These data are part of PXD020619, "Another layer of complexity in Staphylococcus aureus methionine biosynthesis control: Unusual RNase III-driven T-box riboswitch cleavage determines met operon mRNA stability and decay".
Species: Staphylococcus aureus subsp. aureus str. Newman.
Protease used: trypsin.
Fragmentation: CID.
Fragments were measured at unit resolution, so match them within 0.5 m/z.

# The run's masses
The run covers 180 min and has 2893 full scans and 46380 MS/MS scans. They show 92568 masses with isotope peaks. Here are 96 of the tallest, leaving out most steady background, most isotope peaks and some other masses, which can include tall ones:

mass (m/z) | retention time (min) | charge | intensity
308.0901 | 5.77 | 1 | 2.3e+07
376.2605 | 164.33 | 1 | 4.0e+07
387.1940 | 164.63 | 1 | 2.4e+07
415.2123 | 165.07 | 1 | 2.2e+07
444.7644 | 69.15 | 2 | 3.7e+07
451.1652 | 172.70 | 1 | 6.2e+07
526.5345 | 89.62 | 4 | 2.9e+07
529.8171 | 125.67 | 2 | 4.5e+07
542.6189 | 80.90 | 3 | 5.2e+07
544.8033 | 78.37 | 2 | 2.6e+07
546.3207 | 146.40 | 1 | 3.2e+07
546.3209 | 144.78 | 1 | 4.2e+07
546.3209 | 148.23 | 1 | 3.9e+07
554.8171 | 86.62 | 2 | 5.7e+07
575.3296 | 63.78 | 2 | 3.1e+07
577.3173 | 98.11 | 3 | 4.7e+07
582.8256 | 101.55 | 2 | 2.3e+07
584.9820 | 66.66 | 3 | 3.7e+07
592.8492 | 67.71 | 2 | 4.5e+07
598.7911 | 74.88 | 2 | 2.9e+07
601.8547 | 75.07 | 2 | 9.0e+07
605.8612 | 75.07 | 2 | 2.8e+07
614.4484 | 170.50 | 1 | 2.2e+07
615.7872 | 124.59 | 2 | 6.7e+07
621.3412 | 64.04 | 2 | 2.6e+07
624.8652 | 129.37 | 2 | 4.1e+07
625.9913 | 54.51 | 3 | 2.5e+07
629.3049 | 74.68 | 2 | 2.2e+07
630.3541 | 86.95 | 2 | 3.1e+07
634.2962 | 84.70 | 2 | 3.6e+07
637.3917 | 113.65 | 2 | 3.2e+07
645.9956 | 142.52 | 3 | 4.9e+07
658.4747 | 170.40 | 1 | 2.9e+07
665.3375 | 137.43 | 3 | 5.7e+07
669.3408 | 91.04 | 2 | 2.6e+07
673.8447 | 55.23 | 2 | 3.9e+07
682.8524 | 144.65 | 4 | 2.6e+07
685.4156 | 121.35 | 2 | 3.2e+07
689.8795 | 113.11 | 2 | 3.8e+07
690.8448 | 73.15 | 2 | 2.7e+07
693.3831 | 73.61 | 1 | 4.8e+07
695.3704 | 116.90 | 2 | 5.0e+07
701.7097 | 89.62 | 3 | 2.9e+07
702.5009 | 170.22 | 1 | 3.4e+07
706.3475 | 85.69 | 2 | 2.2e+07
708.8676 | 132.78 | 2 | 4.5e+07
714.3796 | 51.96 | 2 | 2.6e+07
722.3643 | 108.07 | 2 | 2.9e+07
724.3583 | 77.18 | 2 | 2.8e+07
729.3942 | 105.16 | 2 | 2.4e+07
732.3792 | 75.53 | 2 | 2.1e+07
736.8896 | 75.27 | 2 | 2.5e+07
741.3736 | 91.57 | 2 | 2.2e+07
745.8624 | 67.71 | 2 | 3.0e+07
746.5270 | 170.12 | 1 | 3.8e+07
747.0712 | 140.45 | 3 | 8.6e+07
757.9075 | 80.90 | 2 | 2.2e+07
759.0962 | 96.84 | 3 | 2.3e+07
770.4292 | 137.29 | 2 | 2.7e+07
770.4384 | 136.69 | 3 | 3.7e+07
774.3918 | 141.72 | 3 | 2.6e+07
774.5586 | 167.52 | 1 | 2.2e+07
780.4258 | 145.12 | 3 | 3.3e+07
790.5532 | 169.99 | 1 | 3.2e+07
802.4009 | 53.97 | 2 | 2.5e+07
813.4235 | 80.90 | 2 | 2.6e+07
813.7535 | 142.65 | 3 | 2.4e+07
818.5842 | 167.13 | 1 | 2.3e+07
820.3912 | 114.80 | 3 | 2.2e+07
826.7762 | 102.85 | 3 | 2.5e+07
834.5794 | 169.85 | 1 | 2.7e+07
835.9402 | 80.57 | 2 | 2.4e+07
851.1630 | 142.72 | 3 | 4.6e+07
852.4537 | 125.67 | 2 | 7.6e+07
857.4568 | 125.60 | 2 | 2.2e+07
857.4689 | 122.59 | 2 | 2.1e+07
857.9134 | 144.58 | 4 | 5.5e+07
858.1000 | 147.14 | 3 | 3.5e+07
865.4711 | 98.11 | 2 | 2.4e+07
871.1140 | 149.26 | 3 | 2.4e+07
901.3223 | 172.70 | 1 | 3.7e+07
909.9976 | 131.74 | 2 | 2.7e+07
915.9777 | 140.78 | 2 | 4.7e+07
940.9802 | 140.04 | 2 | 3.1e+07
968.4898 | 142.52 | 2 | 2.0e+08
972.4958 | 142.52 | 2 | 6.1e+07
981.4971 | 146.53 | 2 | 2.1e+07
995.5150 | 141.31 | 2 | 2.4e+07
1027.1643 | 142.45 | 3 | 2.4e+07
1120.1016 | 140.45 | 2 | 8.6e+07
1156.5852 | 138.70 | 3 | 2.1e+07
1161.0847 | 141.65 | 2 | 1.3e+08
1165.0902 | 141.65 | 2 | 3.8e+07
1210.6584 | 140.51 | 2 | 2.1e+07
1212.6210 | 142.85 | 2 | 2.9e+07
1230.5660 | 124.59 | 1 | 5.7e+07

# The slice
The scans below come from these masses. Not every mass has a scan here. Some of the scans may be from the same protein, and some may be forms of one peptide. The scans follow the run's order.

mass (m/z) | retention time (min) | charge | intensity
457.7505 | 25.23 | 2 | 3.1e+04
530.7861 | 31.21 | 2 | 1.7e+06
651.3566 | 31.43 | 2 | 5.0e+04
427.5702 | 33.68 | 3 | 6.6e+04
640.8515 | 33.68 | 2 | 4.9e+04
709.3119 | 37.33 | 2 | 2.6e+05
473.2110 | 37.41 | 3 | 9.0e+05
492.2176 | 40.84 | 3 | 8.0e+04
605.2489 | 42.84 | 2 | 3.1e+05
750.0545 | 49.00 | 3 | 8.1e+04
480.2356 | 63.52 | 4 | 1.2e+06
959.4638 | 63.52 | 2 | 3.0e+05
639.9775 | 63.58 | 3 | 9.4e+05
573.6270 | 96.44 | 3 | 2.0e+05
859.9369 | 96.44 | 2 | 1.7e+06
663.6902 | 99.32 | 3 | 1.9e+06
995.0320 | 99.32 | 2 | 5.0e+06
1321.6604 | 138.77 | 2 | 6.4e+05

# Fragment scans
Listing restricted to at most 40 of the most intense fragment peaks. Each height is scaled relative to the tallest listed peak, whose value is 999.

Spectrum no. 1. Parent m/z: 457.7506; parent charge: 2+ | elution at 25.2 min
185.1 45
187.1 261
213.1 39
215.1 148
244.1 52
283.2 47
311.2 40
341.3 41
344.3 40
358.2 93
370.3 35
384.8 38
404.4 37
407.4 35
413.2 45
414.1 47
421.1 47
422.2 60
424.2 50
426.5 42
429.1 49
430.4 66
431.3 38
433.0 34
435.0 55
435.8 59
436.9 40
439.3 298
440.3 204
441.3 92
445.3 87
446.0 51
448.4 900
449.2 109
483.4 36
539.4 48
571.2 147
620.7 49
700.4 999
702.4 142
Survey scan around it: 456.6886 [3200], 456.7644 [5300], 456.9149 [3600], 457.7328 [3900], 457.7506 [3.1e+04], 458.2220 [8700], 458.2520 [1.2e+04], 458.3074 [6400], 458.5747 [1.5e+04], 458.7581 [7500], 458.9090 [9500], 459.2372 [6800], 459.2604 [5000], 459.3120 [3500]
Candidate: TIENVNPK (0.98)
Protein: FtsK/SpoIIIE (DNA translocase stage III) family protein (NWMN_1634, A0A0H3K908)
Matched peaks: 244.1 -> y2 | 358.2 -> y3 | 571.2 -> y5 | 700.4 -> y6 | 215.1 -> b2 | 344.3 -> b3 | 341.3 -> y3-NH3 | 187.1 -> a2 | 448.4 -> precursor-H2O²⁺

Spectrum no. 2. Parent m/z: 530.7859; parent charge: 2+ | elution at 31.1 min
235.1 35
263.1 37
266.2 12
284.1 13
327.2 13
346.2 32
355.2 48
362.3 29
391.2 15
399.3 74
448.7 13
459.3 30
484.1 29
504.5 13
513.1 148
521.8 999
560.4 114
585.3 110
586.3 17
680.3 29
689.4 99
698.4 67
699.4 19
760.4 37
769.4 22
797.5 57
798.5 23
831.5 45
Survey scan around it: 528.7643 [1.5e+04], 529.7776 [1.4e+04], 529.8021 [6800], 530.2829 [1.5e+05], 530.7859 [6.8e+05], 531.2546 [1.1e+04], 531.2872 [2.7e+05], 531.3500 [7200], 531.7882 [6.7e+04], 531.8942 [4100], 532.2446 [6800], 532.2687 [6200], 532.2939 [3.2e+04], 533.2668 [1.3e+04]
Candidate: QTAAETLAQK (0.99)
Protein: Pyruvate dehydrogenase E1 component subunit alpha (pdhA, P60089)
Matched peaks: 346.2 -> y3 | 459.3 -> y4 | 560.4 -> y5 | 689.4 -> y6 | 760.4 -> y7 | 831.5 -> y8 | 284.1 -> b3-NH3 | 355.2 -> b4-NH3 | 484.1 -> b5-NH3 | 585.3 -> b6-NH3 | 698.4 -> b7-NH3 | 769.4 -> b8-NH3 | 521.8 -> precursor-H2O²⁺ | 586.3 -> b6-NH3 iso1 | 699.4 -> b7-NH3 iso1

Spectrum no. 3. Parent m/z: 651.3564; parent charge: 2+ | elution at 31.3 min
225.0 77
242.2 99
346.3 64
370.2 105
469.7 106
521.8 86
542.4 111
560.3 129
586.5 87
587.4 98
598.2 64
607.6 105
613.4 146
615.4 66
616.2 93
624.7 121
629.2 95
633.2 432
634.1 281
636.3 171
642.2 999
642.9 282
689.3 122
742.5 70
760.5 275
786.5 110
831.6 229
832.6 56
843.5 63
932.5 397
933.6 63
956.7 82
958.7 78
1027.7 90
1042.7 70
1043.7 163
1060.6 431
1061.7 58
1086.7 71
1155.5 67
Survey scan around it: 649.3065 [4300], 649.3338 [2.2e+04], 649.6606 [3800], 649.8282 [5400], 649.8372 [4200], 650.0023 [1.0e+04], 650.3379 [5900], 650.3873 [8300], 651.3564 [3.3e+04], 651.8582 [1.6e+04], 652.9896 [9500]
Against scan 2, this peptide measures about 241.14 Da heavier. Recurring here: scan 2's y3, y5, y6, y7 and y8.
Candidate: (+26)-SKQTAAETLAQK (0.70)
Protein: Pyruvate dehydrogenase E1 component subunit alpha (pdhA, P60089), if the peptide is right
Matched peaks: 346.3 -> y3 | 560.3 -> y5 | 689.3 -> y6 | 760.5 -> y7 | 831.6 -> y8 | 932.5 -> y9 | 1060.6 -> y10 | 242.2 -> b2 | 370.2 -> b3 | 613.4 -> b6 | 843.5 -> b8 | 956.7 -> b9 | 1027.7 -> b10 | 1155.5 -> b11 | 1042.7 -> y10-H2O | 521.8 -> y10-H2O²⁺ | 225.0 -> b2-NH3 | 542.4 -> b5 or y5-H2O | 642.2 -> precursor-H2O²⁺ | 832.6 -> y8 iso1 | 933.6 -> y9 iso1 | 1061.7 -> y10 iso1

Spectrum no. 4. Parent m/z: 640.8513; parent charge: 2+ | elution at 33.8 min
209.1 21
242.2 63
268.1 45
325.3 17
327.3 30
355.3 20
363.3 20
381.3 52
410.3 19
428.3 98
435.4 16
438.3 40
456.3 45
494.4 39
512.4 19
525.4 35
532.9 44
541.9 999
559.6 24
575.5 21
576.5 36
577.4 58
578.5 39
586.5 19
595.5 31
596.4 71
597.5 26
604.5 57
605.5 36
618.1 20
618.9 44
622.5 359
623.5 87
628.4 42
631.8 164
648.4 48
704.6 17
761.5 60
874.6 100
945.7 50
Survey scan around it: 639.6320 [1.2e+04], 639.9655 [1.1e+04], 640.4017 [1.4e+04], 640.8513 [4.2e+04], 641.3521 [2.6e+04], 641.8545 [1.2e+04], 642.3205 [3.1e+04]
Candidate: TPHALIAGATGSGK (0.90)
Protein: FtsK/SpoIIIE (DNA translocase stage III) family protein (NWMN_1634, A0A0H3K908)
Matched peaks: 577.4 -> y7 | 648.4 -> y8 | 874.6 -> y10 | 945.7 -> y11 | 541.9 -> y12²⁺ | 704.6 -> b7 | 631.8 -> precursor-H2O²⁺

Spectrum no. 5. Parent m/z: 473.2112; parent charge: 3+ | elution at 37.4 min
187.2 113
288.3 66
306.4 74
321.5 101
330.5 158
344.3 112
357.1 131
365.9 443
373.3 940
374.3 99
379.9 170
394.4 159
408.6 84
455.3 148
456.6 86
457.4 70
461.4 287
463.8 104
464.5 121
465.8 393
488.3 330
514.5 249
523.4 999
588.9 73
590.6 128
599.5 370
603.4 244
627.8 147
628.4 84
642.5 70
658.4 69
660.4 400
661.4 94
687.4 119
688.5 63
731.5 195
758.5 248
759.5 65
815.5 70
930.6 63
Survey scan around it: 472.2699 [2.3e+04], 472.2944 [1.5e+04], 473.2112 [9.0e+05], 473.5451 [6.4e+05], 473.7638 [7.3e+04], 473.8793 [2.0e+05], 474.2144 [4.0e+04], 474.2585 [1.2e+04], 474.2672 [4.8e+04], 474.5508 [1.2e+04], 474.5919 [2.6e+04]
Candidate: YGPHTMAGDDPTR (0.99)
Protein: Pyruvate dehydrogenase E1 component subunit alpha (pdhA, P60089)
Matched peaks: 373.3 -> y3 | 187.2 -> y3²⁺ | 488.3 -> y4 | 603.4 -> y5 | 660.4 -> y6 | 731.5 -> y7 | 599.5 -> y11²⁺ | 627.8 -> y12²⁺ | 455.3 -> b4 | 687.4 -> b6 | 344.3 -> b6²⁺ | 758.5 -> b7 | 379.9 -> b7²⁺ | 815.5 -> b8 | 408.6 -> b8²⁺ | 930.6 -> b9 | 465.8 -> b9²⁺ | 523.4 -> b10²⁺ | 642.5 -> y6-H2O | 590.6 -> y11-H2O²⁺ | 514.5 -> b10-H2O²⁺ | 374.3 -> y3 iso1 | 661.4 -> y6 iso1 | 688.5 -> b6 iso1 | 759.5 -> b7 iso1

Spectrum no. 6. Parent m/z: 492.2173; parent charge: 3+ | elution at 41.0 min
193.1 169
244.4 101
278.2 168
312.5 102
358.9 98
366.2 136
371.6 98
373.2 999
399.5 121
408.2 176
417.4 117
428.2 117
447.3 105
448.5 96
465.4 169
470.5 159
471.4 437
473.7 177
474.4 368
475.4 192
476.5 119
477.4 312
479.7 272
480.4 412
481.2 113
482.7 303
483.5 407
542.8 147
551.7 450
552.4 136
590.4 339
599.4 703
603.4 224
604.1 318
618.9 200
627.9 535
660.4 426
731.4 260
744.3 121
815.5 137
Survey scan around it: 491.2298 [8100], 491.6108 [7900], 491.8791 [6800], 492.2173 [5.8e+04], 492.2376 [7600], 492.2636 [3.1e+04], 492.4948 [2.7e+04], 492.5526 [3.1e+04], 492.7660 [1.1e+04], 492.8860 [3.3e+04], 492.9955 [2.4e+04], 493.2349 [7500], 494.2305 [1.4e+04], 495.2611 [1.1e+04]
Compared with scan 5, the neutral mass is about 57.02 Da heavier. The peaks in common include that scan's y3, y5, y6, y7, y11²⁺ and y12²⁺. Shifted by that mass, divided by the ion's charge: that scan's b6 to 744.3, b7 to 815.5, b7²⁺ to 408.2, b10²⁺ to 551.7.
Candidate: (cam)-YGPHTMAGDDPTR (0.80)
Protein: Pyruvate dehydrogenase E1 component subunit alpha (pdhA, P60089), if the peptide is right
Matched peaks: 373.2 -> y3 | 603.4 -> y5 | 660.4 -> y6 | 731.4 -> y7 | 366.2 -> y7²⁺ | 482.7 -> y9²⁺ | 599.4 -> y11²⁺ | 627.9 -> y12²⁺ | 278.2 -> b2 | 744.3 -> b6 | 815.5 -> b7 | 408.2 -> b7²⁺ | 551.7 -> b10²⁺ | 618.9 -> y12-H2O²⁺ | 193.1 -> a1

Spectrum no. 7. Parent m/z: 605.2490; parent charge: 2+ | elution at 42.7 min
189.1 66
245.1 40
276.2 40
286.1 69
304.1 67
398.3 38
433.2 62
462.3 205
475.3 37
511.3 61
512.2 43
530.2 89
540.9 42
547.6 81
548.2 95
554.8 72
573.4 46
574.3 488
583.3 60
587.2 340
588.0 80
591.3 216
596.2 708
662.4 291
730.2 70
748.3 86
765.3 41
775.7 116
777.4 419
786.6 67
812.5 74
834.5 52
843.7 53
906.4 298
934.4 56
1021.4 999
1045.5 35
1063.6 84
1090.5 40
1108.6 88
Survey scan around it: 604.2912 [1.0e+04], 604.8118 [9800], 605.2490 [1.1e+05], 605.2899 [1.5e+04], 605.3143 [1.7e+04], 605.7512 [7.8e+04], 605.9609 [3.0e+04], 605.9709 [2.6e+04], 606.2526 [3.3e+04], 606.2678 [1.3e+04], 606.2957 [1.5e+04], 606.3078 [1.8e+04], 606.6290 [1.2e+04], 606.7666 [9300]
Candidate: TSDEDAEWEK (0.99)
Protein: Pyruvate dehydrogenase E1 component subunit alpha (pdhA, P60089)
Matched peaks: 462.3 -> y3 | 591.3 -> y4 | 662.4 -> y5 | 777.4 -> y6 | 906.4 -> y7 | 1021.4 -> y8 | 511.3 -> y8²⁺ | 1108.6 -> y9 | 554.8 -> y9²⁺ | 189.1 -> b2 | 304.1 -> b3 | 433.2 -> b4 | 548.2 -> b5 | 748.3 -> b7 | 934.4 -> b8 | 1063.6 -> b9 | 573.4 -> y4-H2O | 574.3 -> y4-NH3 | 1090.5 -> y9-H2O | 286.1 -> b3-H2O | 530.2 -> b5-H2O | 730.2 -> b7-H2O | 1045.5 -> b9-H2O | 596.2 -> precursor-H2O²⁺

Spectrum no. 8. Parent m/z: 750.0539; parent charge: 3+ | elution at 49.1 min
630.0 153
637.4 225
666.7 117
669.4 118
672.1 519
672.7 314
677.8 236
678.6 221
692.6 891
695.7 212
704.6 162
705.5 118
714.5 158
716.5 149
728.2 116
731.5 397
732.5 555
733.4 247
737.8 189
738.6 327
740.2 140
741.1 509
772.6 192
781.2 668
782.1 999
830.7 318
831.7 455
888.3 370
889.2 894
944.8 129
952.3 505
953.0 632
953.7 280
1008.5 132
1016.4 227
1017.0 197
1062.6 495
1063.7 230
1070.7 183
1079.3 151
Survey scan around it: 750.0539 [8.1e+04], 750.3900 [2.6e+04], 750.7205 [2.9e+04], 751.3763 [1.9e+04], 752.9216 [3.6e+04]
Candidate: TNQQDVATNQAVQTSK(+8)PMIR(+10) (0.90)
Protein: FtsK/SpoIIIE (DNA translocase stage III) family protein (NWMN_1634, A0A0H3K908)
Matched peaks: 782.1 -> y14²⁺ | 831.7 -> y15²⁺ | 889.2 -> y16²⁺ | 953.0 -> y17²⁺ | 1017.0 -> y18²⁺ | 669.4 -> b6-NH3 | 740.2 -> b7-NH3

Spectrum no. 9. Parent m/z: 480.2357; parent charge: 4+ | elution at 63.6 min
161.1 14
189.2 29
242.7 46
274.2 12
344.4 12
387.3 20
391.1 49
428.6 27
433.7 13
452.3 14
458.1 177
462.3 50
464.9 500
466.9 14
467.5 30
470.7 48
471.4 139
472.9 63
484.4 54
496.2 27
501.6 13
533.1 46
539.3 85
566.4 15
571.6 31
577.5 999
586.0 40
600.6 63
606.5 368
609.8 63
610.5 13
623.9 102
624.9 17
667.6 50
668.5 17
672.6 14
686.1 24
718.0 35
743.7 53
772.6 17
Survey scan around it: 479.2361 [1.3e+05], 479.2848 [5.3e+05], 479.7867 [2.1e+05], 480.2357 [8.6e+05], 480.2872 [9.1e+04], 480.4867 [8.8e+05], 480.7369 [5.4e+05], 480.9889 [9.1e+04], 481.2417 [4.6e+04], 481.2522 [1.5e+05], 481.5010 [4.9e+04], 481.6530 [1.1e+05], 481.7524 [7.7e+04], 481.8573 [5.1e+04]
Candidate: TSDEDAEWEKKDPLVR (0.99)
Protein: Pyruvate dehydrogenase E1 component subunit alpha (pdhA, P60089)
Matched peaks: 387.3 -> y3 | 484.4 -> y4 | 242.7 -> y4²⁺ | 586.0 -> y9²⁺ | 391.1 -> y9³⁺ | 686.1 -> y11²⁺ | 743.7 -> y12²⁺ | 539.3 -> y13³⁺ | 577.5 -> y14³⁺ | 606.5 -> y15³⁺ | 189.2 -> b2 | 718.0 -> b12²⁺

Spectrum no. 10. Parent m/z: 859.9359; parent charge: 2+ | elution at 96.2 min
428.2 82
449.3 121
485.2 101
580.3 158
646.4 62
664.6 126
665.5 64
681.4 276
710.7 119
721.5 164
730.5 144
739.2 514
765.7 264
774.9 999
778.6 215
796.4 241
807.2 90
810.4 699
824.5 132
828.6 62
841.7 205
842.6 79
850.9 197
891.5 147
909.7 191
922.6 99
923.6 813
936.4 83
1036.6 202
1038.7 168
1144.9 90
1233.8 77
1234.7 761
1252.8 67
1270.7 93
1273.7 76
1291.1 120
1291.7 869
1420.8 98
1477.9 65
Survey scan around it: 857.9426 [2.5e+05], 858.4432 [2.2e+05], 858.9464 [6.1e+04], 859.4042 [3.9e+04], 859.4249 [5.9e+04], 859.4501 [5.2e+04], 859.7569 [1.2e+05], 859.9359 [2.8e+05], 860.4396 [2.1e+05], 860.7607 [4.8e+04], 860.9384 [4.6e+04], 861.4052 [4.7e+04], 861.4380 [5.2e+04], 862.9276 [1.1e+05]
Candidate: AVAGEGPTLIETMTYR(+10) (0.99)
Protein: Pyruvate dehydrogenase E1 component subunit alpha (pdhA, P60089)
Matched peaks: 449.3 -> y3 | 580.3 -> y4 | 681.4 -> y5 | 810.4 -> y6 | 923.6 -> y7 | 1036.6 -> y8 | 1234.7 -> y10 | 1291.7 -> y11 | 646.4 -> y11²⁺ | 1420.8 -> y12 | 1477.9 -> y13 | 739.2 -> y13²⁺ | 774.9 -> y14²⁺ | 824.5 -> y15²⁺ | 428.2 -> b5 | 485.2 -> b6 | 796.4 -> b9 | 909.7 -> b10 | 1038.7 -> b11 | 1270.7 -> b13 | 1273.7 -> y11-H2O | 730.5 -> y13-H2O²⁺ | 778.6 -> b9-H2O | 891.5 -> b10-H2O | 1252.8 -> b13-H2O | 850.9 -> precursor-H2O²⁺

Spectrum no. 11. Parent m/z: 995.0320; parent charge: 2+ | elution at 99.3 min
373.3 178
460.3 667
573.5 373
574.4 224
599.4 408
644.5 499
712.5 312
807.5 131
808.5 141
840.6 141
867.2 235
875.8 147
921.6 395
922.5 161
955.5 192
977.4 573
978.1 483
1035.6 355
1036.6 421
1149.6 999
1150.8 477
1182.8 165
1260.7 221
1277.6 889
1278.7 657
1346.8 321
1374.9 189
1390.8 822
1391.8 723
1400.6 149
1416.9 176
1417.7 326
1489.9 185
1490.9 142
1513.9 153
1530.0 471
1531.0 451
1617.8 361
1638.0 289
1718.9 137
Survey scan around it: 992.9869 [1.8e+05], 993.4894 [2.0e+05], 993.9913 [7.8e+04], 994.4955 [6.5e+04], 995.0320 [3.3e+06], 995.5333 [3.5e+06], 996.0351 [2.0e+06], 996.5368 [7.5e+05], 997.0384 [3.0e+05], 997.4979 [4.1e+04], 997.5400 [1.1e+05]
Candidate: APAIFVIQNNNYAISTPR (0.99)
Protein: Pyruvate dehydrogenase E1 component subunit alpha (pdhA, P60089)
Matched peaks: 373.3 -> y3 | 460.3 -> y4 | 573.5 -> y5 | 644.5 -> y6 | 807.5 -> y7 | 921.6 -> y8 | 1035.6 -> y9 | 1149.6 -> y10 | 1277.6 -> y11 | 1390.8 -> y12 | 1489.9 -> y13 | 875.8 -> y15²⁺ | 599.4 -> b6 | 712.5 -> b7 | 840.6 -> b8 | 1182.8 -> b11 | 1416.9 -> b13 | 1530.0 -> b14 | 1260.7 -> y11-NH3 | 922.5 -> y8 iso1 | 1150.8 -> y10 iso1 | 1278.7 -> y11 iso1 | 1391.8 -> y12 iso1 | 1490.9 -> y13 iso1 | 1531.0 -> b14 iso1

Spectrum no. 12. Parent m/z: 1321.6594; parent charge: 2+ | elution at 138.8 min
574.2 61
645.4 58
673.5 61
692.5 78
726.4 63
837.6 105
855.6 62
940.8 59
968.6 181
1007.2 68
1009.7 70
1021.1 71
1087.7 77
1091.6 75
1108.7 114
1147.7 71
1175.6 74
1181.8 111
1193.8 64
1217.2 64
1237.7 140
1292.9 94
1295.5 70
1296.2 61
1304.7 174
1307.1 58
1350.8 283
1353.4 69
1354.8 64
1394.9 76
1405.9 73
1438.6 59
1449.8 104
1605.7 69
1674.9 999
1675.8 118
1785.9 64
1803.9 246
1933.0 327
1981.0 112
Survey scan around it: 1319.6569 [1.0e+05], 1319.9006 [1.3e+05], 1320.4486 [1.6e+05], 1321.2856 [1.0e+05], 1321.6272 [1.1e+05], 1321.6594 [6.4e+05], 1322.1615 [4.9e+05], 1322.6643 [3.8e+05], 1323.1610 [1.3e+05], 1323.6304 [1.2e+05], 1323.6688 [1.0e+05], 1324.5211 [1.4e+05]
Candidate: LPSVSLLEEPQVIESDEDWITDK (0.90)
Protein: FtsK/SpoIIIE (DNA translocase stage III) family protein (NWMN_1634, A0A0H3K908)
Matched peaks: 1108.7 -> y9 | 1237.7 -> y10 | 1350.8 -> y11 | 1449.8 -> y12 | 1674.9 -> y14 | 1803.9 -> y15 | 1933.0 -> y16 | 968.6 -> b9 | 1193.8 -> b11 | 1292.9 -> b12 | 1405.9 -> b13 | 1981.0 -> b18 | 645.4 -> y5-NH3 | 1091.6 -> y9-NH3 | 1785.9 -> y15-H2O | 692.5 -> b7-H2O | 1175.6 -> b11-H2O | 940.8 -> a9 | 1675.8 -> y14 iso1

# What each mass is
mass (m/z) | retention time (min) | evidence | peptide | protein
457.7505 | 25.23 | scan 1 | TIENVNPK | FtsK/SpoIIIE (DNA translocase stage III) family protein (A0A0H3K908)
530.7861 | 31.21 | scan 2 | QTAAETLAQK | pdhA
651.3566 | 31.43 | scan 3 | (+26)-SKQTAAETLAQK (uncertain) | pdhA, if the peptide is right
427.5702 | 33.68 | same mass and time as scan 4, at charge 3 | TPHALIAGATGSGK | FtsK/SpoIIIE (DNA translocase stage III) family protein (A0A0H3K908)
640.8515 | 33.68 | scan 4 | TPHALIAGATGSGK | FtsK/SpoIIIE (DNA translocase stage III) family protein (A0A0H3K908)
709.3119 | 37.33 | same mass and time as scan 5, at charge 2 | YGPHTMAGDDPTR | pdhA
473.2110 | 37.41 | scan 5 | YGPHTMAGDDPTR | pdhA
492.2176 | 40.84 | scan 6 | (cam)-YGPHTMAGDDPTR (uncertain) | pdhA, if the peptide is right
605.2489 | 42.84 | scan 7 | TSDEDAEWEK | pdhA
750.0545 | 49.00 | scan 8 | TNQQDVATNQAVQTSK(+8)PMIR(+10) | FtsK/SpoIIIE (DNA translocase stage III) family protein (A0A0H3K908)
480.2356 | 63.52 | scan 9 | TSDEDAEWEKKDPLVR | pdhA
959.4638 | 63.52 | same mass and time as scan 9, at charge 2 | TSDEDAEWEKKDPLVR | pdhA
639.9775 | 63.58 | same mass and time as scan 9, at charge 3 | TSDEDAEWEKKDPLVR | pdhA
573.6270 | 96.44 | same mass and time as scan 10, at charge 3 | AVAGEGPTLIETMTYR(+10) | pdhA
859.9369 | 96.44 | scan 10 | AVAGEGPTLIETMTYR(+10) | pdhA
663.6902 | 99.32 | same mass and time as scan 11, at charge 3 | APAIFVIQNNNYAISTPR | pdhA
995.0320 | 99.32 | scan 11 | APAIFVIQNNNYAISTPR | pdhA
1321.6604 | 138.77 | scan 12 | LPSVSLLEEPQVIESDEDWITDK | FtsK/SpoIIIE (DNA translocase stage III) family protein (A0A0H3K908)

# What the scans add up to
- Scans 1, 4, 8 and 12: 4 peptides of FtsK/SpoIIIE (DNA translocase stage III) family protein (NWMN_1634, A0A0H3K908). These scans cover residues 590-597, 790-809, 816-838 and 958-971 of its 1274 residues.
- Scans 2, 5, 7, 9, 10 and 11: 6 peptides of Pyruvate dehydrogenase E1 component subunit alpha (pdhA, P60089). These scans cover residues 195-212, 215-224, 254-282 and 285-300 of its 370 residues. Scans 3 and 6 may belong here too.